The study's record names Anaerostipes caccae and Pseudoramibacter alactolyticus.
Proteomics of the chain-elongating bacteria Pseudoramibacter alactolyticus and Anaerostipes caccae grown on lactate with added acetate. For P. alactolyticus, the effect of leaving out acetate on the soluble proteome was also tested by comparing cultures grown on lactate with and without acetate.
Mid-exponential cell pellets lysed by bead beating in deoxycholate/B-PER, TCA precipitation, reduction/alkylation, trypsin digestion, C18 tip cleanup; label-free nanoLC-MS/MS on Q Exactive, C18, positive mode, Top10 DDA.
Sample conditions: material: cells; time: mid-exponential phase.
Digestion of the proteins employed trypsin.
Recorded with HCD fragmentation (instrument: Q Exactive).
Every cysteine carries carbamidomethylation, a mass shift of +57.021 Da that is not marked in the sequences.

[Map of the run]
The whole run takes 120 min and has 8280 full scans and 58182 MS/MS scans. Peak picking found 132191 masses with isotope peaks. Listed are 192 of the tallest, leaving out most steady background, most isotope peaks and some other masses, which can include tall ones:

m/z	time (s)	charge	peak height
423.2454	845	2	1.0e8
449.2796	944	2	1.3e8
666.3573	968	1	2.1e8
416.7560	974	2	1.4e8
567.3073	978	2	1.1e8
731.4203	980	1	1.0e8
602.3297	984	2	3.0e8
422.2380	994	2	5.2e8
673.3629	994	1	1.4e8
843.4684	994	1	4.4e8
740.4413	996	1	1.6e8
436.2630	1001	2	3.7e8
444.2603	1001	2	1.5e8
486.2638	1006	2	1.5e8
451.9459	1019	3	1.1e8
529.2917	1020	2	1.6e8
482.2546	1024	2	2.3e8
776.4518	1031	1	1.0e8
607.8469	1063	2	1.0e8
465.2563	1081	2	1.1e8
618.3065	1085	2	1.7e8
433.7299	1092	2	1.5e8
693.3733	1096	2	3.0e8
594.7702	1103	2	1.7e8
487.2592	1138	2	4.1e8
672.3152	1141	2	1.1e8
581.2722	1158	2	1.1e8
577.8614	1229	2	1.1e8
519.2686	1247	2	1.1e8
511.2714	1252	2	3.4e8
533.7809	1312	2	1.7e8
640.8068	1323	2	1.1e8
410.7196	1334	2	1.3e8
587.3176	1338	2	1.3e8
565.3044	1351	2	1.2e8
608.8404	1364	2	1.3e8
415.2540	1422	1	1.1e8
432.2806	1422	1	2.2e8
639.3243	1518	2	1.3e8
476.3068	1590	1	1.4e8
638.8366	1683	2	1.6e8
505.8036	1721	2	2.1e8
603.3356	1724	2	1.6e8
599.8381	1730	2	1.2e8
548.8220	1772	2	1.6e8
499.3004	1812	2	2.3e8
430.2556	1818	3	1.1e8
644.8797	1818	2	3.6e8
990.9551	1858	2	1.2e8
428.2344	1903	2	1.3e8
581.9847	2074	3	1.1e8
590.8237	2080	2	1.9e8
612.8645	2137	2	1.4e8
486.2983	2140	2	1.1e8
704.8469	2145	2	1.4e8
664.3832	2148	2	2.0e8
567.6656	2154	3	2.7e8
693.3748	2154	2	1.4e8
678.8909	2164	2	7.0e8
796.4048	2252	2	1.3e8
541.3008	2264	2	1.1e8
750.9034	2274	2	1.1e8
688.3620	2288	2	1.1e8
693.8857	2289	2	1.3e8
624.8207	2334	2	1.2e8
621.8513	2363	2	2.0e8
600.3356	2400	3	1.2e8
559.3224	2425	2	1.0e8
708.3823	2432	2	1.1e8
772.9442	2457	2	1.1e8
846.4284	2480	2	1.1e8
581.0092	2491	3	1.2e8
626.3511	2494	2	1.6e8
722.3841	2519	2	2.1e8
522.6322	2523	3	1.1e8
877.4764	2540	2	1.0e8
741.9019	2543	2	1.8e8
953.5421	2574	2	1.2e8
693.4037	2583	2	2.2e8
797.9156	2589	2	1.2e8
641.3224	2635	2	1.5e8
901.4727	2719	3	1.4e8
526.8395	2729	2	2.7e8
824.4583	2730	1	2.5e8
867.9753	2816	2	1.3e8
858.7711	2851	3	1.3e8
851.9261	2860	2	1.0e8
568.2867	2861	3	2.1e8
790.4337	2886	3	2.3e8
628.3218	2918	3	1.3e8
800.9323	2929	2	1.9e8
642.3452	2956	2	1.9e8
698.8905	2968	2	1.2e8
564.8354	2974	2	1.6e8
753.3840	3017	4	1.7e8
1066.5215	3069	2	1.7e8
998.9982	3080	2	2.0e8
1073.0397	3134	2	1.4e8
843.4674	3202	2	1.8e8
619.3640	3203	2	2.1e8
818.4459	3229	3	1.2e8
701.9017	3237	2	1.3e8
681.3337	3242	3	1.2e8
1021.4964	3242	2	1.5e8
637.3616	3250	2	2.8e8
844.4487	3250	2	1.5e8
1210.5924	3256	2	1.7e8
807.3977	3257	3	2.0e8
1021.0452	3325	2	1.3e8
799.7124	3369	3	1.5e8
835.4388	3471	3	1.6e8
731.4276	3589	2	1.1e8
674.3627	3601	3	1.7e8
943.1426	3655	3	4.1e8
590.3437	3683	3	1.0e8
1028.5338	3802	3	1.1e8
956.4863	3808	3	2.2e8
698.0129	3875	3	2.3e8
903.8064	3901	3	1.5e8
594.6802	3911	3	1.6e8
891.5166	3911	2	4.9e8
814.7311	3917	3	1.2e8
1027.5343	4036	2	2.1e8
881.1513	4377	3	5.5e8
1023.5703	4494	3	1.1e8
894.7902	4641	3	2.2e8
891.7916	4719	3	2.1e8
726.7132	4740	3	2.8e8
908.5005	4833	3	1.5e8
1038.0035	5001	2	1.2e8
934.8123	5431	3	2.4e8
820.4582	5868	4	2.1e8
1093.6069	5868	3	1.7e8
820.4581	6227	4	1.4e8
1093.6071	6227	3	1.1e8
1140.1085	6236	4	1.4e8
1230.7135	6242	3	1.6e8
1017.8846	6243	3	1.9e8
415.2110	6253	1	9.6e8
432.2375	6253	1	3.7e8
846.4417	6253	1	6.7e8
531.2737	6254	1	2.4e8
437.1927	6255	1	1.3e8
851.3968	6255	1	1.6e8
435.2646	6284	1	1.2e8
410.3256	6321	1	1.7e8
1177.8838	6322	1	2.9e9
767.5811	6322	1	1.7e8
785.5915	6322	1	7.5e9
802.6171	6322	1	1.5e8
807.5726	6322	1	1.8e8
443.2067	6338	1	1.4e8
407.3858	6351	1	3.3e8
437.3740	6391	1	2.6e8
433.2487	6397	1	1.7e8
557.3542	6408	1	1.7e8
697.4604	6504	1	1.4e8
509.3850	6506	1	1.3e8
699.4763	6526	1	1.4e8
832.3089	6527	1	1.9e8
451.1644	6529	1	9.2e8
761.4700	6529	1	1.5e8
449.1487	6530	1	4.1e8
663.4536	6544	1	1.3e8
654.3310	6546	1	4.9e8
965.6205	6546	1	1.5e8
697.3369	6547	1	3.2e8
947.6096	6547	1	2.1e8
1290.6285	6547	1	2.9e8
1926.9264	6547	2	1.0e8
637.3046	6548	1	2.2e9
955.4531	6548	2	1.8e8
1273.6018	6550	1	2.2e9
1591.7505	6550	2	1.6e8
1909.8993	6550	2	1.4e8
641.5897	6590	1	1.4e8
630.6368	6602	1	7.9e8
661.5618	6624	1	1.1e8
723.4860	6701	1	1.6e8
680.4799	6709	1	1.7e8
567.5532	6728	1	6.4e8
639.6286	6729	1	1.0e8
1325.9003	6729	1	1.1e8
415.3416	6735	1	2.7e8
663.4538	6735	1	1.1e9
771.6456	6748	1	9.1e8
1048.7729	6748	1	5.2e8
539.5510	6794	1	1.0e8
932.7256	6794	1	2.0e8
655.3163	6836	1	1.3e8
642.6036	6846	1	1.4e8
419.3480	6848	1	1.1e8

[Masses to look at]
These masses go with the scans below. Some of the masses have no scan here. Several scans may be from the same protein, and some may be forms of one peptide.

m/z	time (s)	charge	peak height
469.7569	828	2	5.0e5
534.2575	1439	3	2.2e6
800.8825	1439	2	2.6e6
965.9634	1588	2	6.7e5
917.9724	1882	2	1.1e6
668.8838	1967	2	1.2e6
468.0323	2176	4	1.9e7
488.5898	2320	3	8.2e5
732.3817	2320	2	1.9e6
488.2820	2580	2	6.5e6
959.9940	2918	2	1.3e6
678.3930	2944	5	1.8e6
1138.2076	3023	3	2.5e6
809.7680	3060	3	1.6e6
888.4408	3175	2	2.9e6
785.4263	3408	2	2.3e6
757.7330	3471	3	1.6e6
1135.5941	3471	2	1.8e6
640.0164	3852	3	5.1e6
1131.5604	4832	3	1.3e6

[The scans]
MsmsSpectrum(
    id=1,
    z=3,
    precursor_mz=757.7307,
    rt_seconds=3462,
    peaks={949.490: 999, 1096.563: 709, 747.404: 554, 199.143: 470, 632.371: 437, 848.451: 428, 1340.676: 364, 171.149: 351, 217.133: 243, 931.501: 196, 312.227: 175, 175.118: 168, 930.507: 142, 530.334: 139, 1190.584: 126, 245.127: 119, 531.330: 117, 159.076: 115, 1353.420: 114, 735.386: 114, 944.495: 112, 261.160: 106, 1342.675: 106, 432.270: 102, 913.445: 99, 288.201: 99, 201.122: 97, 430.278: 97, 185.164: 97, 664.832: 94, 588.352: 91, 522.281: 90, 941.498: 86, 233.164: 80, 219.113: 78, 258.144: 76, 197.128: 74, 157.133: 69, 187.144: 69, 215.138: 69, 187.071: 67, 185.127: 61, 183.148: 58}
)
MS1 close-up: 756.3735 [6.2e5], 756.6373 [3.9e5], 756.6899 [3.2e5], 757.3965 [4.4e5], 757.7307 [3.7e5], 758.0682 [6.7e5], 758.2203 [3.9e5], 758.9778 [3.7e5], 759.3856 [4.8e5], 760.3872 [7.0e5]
Marked peaks: y1 +R = 175.118; y2 +L = 288.201; y4 +AA = 430.278; y5 +T = 531.330; y6 +T = 632.371; y7 +D = 747.404; y8 +T = 848.451; y9 +T = 949.490; y10 +F = 1096.563; y12 +PF = 1340.676; b2 +VV = 199.143; b3 +I = 312.227; b5 +FA = 530.334; b10 = 930.507; y9-H2O = 931.501; a2 = 171.149; internal AL-CO = 157.133; internal GT = 159.076; internal AL = 185.127; internal PF-CO = 217.133; internal FA = 219.113; internal IF-CO = 233.164; internal PF = 245.127; internal IF = 261.160
Sequence: VVIFAAGTGNPFFTTDTTAALR at M+1, fairly confident or VVIFAAGTGN[Deamidated]PFFTTDTTAALR, doubtful
The extra dalton could be deamidation or an isotope peak.
Protein: Uridylate kinase (pyrH, E6MF55)

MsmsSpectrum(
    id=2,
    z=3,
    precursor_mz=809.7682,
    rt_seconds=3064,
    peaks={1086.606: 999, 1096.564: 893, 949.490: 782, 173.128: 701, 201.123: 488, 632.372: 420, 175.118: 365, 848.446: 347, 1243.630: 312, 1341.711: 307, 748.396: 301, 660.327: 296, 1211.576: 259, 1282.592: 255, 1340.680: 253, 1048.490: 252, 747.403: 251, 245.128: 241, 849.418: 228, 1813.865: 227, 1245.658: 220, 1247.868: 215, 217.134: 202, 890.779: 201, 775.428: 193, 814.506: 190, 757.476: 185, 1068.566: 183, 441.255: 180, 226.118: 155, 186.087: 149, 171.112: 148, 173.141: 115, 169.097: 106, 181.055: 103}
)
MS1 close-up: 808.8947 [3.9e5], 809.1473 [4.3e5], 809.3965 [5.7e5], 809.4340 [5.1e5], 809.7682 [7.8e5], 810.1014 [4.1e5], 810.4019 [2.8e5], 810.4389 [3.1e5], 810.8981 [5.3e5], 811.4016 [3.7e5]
Marked peaks: y1 +R = 175.118; y6 = 632.372; y7 +D = 747.403; y8 +T = 848.446; y9 +T = 949.490; y10 +F = 1096.564; y11 +F = 1243.630; y12 +P = 1340.680; b7 = 757.476; b11 = 1086.606; internal PF-CO = 217.134; internal PF = 245.128
Sequence: RVVIFAAGTGNPFFTTDTTAALR at M+1, fairly confident
Protein: Uridylate kinase (pyrH, E6MF55)

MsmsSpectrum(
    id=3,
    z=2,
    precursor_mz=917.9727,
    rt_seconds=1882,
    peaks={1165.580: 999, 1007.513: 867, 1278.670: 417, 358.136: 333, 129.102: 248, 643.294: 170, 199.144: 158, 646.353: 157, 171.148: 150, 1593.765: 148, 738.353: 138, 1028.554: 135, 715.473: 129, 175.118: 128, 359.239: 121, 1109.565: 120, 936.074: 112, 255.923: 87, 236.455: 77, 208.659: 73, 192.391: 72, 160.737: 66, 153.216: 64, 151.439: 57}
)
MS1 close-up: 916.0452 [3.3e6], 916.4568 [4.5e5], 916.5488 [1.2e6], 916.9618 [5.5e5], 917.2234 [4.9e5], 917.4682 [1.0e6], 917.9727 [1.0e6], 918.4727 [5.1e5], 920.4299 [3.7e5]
Marked peaks: y1 +R = 175.118; y3 +LA = 359.239; y6 +TAD = 646.353; y9 +PTY = 1007.513; y11 +GT = 1165.580; y12 +I = 1278.670; b2 +VV = 199.144; a2 = 171.148; internal NDQ = 358.136
Sequence: VVNDQIGTPTYTADLAR at M+1, fairly confident
Protein: dTDP-4-dehydrorhamnose reductase (rfbD, E6MDK7)

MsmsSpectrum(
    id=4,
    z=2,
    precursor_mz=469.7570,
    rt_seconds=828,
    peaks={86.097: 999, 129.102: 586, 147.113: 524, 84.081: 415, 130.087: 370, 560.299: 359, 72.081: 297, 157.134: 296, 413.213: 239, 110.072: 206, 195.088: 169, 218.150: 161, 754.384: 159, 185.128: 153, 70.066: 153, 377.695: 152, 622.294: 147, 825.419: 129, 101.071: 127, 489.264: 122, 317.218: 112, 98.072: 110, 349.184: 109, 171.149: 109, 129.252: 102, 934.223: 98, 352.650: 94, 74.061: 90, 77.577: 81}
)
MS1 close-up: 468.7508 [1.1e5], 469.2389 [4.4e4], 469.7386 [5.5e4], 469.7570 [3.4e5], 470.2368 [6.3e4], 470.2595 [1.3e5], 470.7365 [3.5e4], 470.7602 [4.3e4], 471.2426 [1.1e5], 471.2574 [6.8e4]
Marked peaks: y1 +K = 147.113; y2 +A = 218.150; y3 +V = 317.218; y5 +GD = 489.264; y6 +A = 560.299; y7++ +H = 349.184; y8 +G = 754.384; y8++ = 377.695; y9 +A = 825.419; y9++ = 413.213; b2 +IA = 185.128; b7 = 622.294; y1-H2O = 129.102; y1-NH3 = 130.087; a2 = 157.134; internal GH = 195.088; immonium V = 72.081; immonium K-NH3 = 84.081; immonium L/I = 86.097; immonium H = 110.072
Sequence: IAGHAGDVAK, confident
Protein: Phosphomethylpyrimidine synthase (thiC, E6MHU5)

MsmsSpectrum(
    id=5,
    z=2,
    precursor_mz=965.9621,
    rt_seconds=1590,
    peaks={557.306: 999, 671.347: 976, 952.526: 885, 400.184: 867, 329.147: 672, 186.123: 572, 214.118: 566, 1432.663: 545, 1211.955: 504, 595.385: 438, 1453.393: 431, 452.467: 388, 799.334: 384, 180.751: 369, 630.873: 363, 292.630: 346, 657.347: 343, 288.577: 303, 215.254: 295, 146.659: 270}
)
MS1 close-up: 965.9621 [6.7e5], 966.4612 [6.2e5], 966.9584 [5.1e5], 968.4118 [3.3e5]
Marked peaks: y5 = 557.306; y6 +N = 671.347; y9 +PAI = 952.526; y13 = 1432.663; b2 +NV = 214.118; b3 +D = 329.147; b4 +A = 400.184; a2 = 186.123
Sequence: NVDAVYDSDPAINPNAQK, fairly confident
Protein: Uridylate kinase (pyrH, E6MF55)

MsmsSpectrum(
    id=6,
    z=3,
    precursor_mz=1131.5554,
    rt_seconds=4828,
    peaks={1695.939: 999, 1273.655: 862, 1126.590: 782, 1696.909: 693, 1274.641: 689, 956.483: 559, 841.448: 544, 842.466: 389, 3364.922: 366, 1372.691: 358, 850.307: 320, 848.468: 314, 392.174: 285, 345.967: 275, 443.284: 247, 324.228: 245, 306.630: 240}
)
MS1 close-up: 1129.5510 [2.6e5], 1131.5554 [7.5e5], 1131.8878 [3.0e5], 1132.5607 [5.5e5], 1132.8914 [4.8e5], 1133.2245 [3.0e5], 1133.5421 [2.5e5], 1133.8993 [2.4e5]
Marked peaks: y7 = 841.448; y8 +D = 956.483; y10 +GL = 1126.590; y11 +F = 1273.655; y15 = 1695.939; y15++ = 848.468; internal IPI = 324.228
Sequence: VM[Oxidation]DSTAITLCMDN[Deamidated]DIPILVFGLDNPDNILR, doubtful or VMDSTAITLCM[Oxidation]DNDIPILVFGLDNPDNILR at M+1, doubtful or VM[Oxidation]DSTAITLCMDNDIPILVFGLDNPDNILR at M+1, doubtful
Protein: Uridylate kinase (pyrH, E6MF55), if the peptide is right

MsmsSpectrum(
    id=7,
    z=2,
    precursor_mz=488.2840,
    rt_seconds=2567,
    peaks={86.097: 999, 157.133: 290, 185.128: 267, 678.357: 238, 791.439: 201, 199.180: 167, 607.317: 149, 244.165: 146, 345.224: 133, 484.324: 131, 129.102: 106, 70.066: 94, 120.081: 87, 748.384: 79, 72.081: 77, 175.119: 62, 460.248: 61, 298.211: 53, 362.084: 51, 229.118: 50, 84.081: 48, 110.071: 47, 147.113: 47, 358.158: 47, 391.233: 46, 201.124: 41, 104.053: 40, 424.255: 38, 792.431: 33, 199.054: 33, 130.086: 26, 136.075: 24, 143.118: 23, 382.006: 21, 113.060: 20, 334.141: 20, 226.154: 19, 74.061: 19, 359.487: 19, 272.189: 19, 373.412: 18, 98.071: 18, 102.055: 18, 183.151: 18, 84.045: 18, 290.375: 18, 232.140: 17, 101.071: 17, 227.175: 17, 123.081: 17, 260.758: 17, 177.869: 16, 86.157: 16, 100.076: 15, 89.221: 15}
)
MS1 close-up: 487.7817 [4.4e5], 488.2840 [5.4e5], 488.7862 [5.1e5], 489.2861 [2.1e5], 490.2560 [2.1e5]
Marked peaks: y1 +R = 175.119; y2 +G = 232.140; y3 +L = 345.224; y4 +D = 460.248; y5 +F = 607.317; y6 +A = 678.357; y7 +L = 791.439; b2 +AL = 185.128; b3 +L = 298.211; a2 = 157.133; internal LL-CO = 199.180; internal DL-CO = 201.124; internal LL = 227.175; internal DL = 229.118; internal AFD = 334.141; immonium L/I = 86.097; immonium F = 120.081
Sequence: ALLAFDLGR, confident
Protein: Histidinol-phosphate aminotransferase (hisC, E6MGI5)

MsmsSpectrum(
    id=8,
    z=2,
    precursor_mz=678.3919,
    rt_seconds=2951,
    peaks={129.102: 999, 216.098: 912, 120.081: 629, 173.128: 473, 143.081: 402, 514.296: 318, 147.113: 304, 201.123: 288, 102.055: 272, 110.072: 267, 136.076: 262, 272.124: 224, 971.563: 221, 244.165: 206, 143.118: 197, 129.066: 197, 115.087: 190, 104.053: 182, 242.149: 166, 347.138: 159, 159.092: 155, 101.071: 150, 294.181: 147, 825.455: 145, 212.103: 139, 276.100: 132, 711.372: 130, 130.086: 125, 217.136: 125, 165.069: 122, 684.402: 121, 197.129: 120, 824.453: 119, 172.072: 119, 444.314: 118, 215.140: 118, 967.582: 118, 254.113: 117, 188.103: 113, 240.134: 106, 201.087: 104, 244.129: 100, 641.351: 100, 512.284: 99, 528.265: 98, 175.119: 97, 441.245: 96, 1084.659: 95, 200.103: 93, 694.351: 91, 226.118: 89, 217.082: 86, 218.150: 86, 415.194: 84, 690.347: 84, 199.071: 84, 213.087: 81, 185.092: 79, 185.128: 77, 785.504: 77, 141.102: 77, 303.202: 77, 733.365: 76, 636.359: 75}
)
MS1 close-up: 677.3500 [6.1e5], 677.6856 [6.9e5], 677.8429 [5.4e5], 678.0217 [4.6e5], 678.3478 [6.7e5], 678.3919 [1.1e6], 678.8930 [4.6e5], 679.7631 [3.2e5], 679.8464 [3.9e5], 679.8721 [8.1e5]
Marked peaks: y1 +K = 147.113; y2 +A = 218.150; y4 +LL = 444.314; y7 +DII = 785.504; y9 +DA = 971.563; y10 +I = 1084.659; b2 +AA = 143.081; b3 +E = 272.124; y1-H2O = 129.102; y1-NH3 = 130.086; y2-NH3 = 201.123; b3-H2O = 254.113; a2 = 115.087; a3 = 244.129; immonium E = 102.055
Sequence: AAEIDADIILLAK, fairly confident
Protein: Uridylate kinase (pyrH, E6MF55)

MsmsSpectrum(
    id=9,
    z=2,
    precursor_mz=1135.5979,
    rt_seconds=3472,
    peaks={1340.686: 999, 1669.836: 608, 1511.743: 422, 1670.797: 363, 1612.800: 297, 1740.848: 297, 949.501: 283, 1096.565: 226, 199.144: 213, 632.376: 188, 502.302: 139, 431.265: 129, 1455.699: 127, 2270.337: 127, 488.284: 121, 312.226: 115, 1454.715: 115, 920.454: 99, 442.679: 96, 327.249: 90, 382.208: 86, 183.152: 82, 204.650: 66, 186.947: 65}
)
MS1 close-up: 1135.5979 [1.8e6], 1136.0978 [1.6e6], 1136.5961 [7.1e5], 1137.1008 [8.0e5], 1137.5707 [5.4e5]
Marked peaks: y6 = 632.376; y9 +TTD = 949.501; y10 +F = 1096.565; y12 +PF = 1340.686; y13 +N = 1454.715; y14 +G = 1511.743; y15 +T = 1612.800; y16 +G = 1669.836; y17 +A = 1740.848; b2 +VV = 199.144; b3 +I = 312.226; internal VIFA = 431.265
Sequence: VVIFAAGTGNPFFTTDTTAALR, confident
Protein: Uridylate kinase (pyrH, E6MF55)

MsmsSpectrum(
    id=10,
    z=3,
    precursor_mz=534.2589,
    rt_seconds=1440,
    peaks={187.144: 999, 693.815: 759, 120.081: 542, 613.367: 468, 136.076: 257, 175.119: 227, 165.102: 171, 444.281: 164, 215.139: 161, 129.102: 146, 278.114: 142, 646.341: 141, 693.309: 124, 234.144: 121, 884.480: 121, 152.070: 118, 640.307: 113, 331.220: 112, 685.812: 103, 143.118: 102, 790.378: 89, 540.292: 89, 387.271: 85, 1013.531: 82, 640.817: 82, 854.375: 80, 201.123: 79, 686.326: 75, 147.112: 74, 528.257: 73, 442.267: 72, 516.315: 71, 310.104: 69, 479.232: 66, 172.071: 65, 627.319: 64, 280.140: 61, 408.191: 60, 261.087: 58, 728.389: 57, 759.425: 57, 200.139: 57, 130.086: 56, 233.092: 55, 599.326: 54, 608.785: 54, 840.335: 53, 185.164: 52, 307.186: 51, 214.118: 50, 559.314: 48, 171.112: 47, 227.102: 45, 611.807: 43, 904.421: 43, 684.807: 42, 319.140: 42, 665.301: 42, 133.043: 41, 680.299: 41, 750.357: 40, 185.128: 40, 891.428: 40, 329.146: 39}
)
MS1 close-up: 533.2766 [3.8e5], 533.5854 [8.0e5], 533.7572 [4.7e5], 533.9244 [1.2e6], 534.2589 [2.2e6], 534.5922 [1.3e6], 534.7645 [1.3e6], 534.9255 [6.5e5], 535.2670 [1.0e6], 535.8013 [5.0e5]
Marked peaks: y1 +R = 175.119; y3 +VI = 387.271; y4 +E = 516.315; y5 +P = 613.367; y5++ = 307.186; y6 +D = 728.389; y8 +GV = 884.480; y9 +E = 1013.531; b8-H2O = 854.375; precursor-NH3+++ = 528.257; internal AAH = 280.140; immonium F = 120.081; immonium C(cam) = 133.043
Sequence: FCAAHEGVDPEVIR at M+1, confident
Protein: Phosphomethylpyrimidine synthase (thiC, E6MHU5)

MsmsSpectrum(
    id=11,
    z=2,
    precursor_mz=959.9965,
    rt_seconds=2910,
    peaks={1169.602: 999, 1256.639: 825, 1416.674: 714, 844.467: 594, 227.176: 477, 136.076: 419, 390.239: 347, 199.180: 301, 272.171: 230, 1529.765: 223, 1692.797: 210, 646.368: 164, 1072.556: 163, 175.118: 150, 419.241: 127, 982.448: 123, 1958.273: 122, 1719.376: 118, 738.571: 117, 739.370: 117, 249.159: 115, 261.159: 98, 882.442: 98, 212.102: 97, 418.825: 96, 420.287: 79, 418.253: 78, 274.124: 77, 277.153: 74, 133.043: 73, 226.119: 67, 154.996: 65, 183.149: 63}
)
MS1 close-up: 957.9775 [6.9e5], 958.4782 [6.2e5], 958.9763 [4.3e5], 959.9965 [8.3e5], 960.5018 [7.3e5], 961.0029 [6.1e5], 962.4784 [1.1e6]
Marked peaks: y1 +R = 175.118; y2 +P = 272.171; y3 +F = 419.241; y6 +GGL = 646.368; y8 +PT = 844.467; y10 +NN = 1072.556; y11 +P = 1169.602; y12 +S = 1256.639; y13 +C = 1416.674; y14 +L = 1529.765; b2 +LI = 227.176; b3 +Y = 390.239; a2 = 199.180; internal PN = 212.102; internal IY-CO = 249.159; internal LF = 261.159; internal LC = 274.124; internal IY = 277.153; immonium C(cam) = 133.043; immonium Y = 136.076
Sequence: LIYLCSPNNPTGGLFPR, confident
Protein: Histidinol-phosphate aminotransferase (hisC, E6MGI5)

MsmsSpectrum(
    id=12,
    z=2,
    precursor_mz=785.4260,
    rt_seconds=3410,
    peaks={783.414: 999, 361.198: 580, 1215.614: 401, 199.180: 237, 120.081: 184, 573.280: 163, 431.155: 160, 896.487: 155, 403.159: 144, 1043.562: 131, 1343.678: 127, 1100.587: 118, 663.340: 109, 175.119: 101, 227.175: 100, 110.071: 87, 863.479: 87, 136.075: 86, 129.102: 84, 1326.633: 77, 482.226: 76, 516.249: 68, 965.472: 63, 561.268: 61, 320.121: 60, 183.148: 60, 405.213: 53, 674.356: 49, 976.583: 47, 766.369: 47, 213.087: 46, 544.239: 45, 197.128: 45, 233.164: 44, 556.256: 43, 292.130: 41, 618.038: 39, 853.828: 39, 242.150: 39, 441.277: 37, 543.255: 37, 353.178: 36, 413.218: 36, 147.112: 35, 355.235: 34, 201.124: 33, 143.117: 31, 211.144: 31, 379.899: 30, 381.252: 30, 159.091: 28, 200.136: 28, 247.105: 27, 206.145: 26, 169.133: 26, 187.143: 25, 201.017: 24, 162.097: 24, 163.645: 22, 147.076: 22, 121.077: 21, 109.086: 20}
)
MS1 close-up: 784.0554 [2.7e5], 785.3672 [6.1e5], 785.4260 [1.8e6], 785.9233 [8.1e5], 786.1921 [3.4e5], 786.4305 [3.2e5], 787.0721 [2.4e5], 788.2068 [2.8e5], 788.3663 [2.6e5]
Marked peaks: y1 +R = 175.119; y2 +W = 361.198; y4 +PD = 573.280; y6 +PL = 783.414; y7 +I = 896.487; y8 +F = 1043.562; y9 +G = 1100.587; y10 +N[Deamidated] = 1215.614; y11 +Q = 1343.678; b2 +LI = 227.175; b3 +Q = 355.235; b6 +N[Deamidated]GF = 674.356; y4-NH3 = 556.256; y11-NH3 = 1326.633; y11-H2O++ = 663.340; a2 = 199.180; internal IP-CO = 183.148; internal IP = 211.144; internal PD = 213.087; internal IQ = 242.150; internal N[Deamidated]GF = 320.121; immonium F = 120.081; immonium W = 159.091
Sequence: LIQN[Deamidated]GFIPLPDWR, confident
Protein: dTDP-4-dehydrorhamnose reductase (rfbD, E6MDK7)

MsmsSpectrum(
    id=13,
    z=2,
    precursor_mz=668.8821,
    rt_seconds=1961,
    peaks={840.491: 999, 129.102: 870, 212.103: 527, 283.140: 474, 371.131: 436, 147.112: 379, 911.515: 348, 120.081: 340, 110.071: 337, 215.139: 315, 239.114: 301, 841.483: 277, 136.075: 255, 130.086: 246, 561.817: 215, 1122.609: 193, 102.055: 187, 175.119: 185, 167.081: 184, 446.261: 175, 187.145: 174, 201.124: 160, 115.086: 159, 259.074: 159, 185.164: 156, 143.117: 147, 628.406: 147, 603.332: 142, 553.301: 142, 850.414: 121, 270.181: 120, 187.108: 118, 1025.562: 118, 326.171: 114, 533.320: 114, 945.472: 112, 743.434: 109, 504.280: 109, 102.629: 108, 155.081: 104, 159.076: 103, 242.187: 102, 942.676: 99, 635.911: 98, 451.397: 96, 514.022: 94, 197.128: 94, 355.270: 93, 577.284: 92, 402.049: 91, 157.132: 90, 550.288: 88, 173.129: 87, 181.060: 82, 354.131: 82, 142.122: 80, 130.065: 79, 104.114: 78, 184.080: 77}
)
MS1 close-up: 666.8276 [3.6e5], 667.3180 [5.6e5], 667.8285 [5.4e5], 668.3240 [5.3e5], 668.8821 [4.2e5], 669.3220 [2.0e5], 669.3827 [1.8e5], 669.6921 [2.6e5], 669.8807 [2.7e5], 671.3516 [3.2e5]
Marked peaks: y1 +R = 175.119; y6 = 628.406; y7 +D = 743.434; y8 +P = 840.491; y9 +A = 911.515; y10 +N = 1025.562; y11 +P = 1122.609; y11++ = 561.817; b2 +LT = 215.139; y10-H2O++ = 504.280; y11-NH3++ = 553.301; y12-H2O++ = 603.332; b2-H2O = 197.128; b6-NH3 = 577.284; a2 = 187.145; internal VAV = 270.181
Sequence: LTPNAPDIVAVAR, confident
Protein: Dihydroorotate dehydrogenase (pyrD, E6MJT2)

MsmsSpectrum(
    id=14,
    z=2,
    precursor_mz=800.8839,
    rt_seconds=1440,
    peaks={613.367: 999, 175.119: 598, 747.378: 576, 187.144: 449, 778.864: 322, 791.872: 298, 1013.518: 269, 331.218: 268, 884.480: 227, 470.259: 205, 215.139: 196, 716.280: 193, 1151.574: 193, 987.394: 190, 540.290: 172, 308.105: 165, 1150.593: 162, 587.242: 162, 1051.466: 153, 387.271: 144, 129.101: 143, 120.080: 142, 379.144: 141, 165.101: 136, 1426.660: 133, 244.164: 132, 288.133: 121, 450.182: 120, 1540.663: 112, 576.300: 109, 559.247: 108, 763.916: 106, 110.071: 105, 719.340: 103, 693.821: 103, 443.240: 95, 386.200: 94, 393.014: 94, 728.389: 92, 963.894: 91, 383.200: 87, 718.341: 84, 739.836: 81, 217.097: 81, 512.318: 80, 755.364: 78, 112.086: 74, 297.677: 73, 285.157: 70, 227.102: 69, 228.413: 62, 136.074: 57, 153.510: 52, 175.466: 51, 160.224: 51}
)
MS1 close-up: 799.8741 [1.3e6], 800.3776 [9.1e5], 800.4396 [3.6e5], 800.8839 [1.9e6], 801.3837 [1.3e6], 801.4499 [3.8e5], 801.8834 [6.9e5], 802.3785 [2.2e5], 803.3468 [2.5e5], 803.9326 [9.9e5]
Marked peaks: y1 +R = 175.119; y3 +VI = 387.271; y5 +PE = 613.367; y6 +D = 728.389; y8 +GV = 884.480; y9 +E = 1013.518; y10 +H = 1150.593; b2 +FC = 308.105; b3 +A = 379.144; b4 +A = 450.182; b5 +H = 587.242; b6 +E = 716.280; b9 +GVD = 987.394; y13-NH3++ = 718.341; a5 = 559.247; precursor-NH3++ = 791.872; internal PE = 227.102; immonium H = 110.071; immonium R-NH3 = 112.086; immonium F = 120.080
Sequence: FCAAHEGVDPEVIR at M+1, confident
Protein: Phosphomethylpyrimidine synthase (thiC, E6MHU5)

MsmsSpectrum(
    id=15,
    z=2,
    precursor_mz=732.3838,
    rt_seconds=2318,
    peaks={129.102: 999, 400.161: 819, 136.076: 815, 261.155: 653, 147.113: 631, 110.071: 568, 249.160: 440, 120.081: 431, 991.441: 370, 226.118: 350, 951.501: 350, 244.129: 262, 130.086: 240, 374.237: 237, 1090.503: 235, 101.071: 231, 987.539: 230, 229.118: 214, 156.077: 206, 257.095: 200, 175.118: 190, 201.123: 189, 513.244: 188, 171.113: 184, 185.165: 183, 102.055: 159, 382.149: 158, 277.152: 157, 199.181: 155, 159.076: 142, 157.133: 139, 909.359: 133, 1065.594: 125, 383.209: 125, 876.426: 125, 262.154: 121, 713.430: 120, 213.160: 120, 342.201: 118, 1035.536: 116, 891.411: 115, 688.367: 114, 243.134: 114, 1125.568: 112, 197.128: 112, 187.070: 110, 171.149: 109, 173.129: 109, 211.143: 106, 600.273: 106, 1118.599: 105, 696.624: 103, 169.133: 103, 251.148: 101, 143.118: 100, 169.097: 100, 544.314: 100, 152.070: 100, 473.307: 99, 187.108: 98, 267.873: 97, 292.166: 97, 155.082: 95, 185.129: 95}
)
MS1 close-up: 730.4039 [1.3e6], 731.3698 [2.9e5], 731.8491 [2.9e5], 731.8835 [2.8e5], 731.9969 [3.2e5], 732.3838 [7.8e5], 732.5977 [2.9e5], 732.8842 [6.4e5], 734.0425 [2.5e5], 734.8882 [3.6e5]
Marked peaks: y1 +K = 147.113; y2 +N = 261.155; y3 +I = 374.237; y4 +V = 473.307; y8 = 951.501; b3 +FDH = 400.161; b4 +L = 513.244; b5 +S = 600.273; b7 +YL = 876.426; b8 +D = 991.441; b9 +V = 1090.503; y1-H2O = 129.102; y1-NH3 = 130.086; y2-NH3 = 244.129; b3-H2O = 382.149; internal LS-CO = 173.129; internal VI-CO = 185.165; internal LS = 201.123; internal VI = 213.160; internal LD = 229.118; internal YL-CO = 249.160; internal HL = 251.148; internal YL = 277.152; immonium H = 110.071; immonium F = 120.081; immonium Y = 136.076
Sequence: FDHLSYLDVINK, confident
Protein: Uridylate kinase (pyrH, E6MF55)

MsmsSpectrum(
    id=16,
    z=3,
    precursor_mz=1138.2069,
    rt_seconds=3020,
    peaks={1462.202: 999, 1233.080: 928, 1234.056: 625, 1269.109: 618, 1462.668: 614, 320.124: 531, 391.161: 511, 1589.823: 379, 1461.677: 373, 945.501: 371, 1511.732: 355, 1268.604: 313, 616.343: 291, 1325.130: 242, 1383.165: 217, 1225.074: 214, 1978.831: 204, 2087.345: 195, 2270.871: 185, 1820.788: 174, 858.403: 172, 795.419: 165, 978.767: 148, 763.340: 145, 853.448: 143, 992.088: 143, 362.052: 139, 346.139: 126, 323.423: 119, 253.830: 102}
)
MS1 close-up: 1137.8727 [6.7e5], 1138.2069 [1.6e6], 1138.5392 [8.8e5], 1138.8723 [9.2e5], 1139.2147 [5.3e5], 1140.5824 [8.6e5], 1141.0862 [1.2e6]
Marked peaks: y6 = 616.343; y9 +ITD = 945.501; y14 = 1589.823; y14++ = 795.419; y22++ = 1233.080; y23++ +A = 1268.604; y24++ +L = 1325.130; y27++ +GTD = 1461.677; b3 +GFD = 320.124; b4 +A = 391.161; b23++ = 1234.056; b9-H2O = 858.403; y23++ isotope = 1269.109
Sequence: GFDAVGTDLAPANEAYDDYRPLDITDEAAVAR at M+1, fairly confident
Protein: dTDP-4-dehydrorhamnose reductase (rfbD, E6MDK7)

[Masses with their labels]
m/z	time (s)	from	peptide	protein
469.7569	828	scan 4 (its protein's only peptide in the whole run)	IAGHAGDVAK	thiC (rests on one peptide)
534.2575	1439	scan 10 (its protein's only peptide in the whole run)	FCAAHEGVDPEVIR at M+1	thiC (rests on one peptide)
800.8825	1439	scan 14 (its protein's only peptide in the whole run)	FCAAHEGVDPEVIR at M+1	thiC (rests on one peptide)
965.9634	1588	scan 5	NVDAVYDSDPAINPNAQK	pyrH
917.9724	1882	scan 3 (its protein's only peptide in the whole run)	VVNDQIGTPTYTADLAR at M+1	rfbD (rests on one peptide)
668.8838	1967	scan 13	LTPNAPDIVAVAR	pyrD
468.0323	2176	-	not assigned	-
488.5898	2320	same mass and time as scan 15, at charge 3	FDHLSYLDVINK	pyrH
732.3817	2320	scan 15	FDHLSYLDVINK	pyrH
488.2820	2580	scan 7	ALLAFDLGR	hisC
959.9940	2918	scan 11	LIYLCSPNNPTGGLFPR	hisC
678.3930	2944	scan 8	AAEIDADIILLAK	pyrH
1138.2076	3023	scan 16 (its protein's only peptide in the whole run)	GFDAVGTDLAPANEAYDDYRPLDITDEAAVAR at M+1	rfbD (rests on one peptide)
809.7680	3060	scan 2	RVVIFAAGTGNPFFTTDTTAALR at M+1	pyrH
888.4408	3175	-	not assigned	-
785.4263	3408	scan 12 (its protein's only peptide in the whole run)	LIQN[Deamidated]GFIPLPDWR	rfbD (rests on one peptide)
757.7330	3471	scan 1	VVIFAAGTGNPFFTTDTTAALR at M+1	pyrH
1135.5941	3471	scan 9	VVIFAAGTGNPFFTTDTTAALR	pyrH
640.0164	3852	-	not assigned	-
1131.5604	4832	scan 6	VM[Oxidation]DSTAITLCMDN[Deamidated]DIPILVFGLDNPDNILR (only a guess)	pyrH, if the peptide is right

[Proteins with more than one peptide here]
- Scans 1, 2, 5, 8, 9 and 15: 5 peptides of Uridylate kinase (pyrH, E6MF55). These scans cover residues 124-189 of its 237 residues. Scan 6 may belong here too.
- Scans 3, 12 and 16: 3 peptides of dTDP-4-dehydrorhamnose reductase (rfbD, E6MDK7). These scans cover residues 24-55, 188-204 and 272-284 of its 298 residues.
- Scans 4, 10 and 14: 2 peptides of Phosphomethylpyrimidine synthase (thiC, E6MHU5). These scans cover residues 18-31 and 350-359 of its 437 residues.
- Scans 7 and 11: 2 peptides of Histidinol-phosphate aminotransferase (hisC, E6MGI5). These scans cover residues 154-170 and 284-292 of its 357 residues.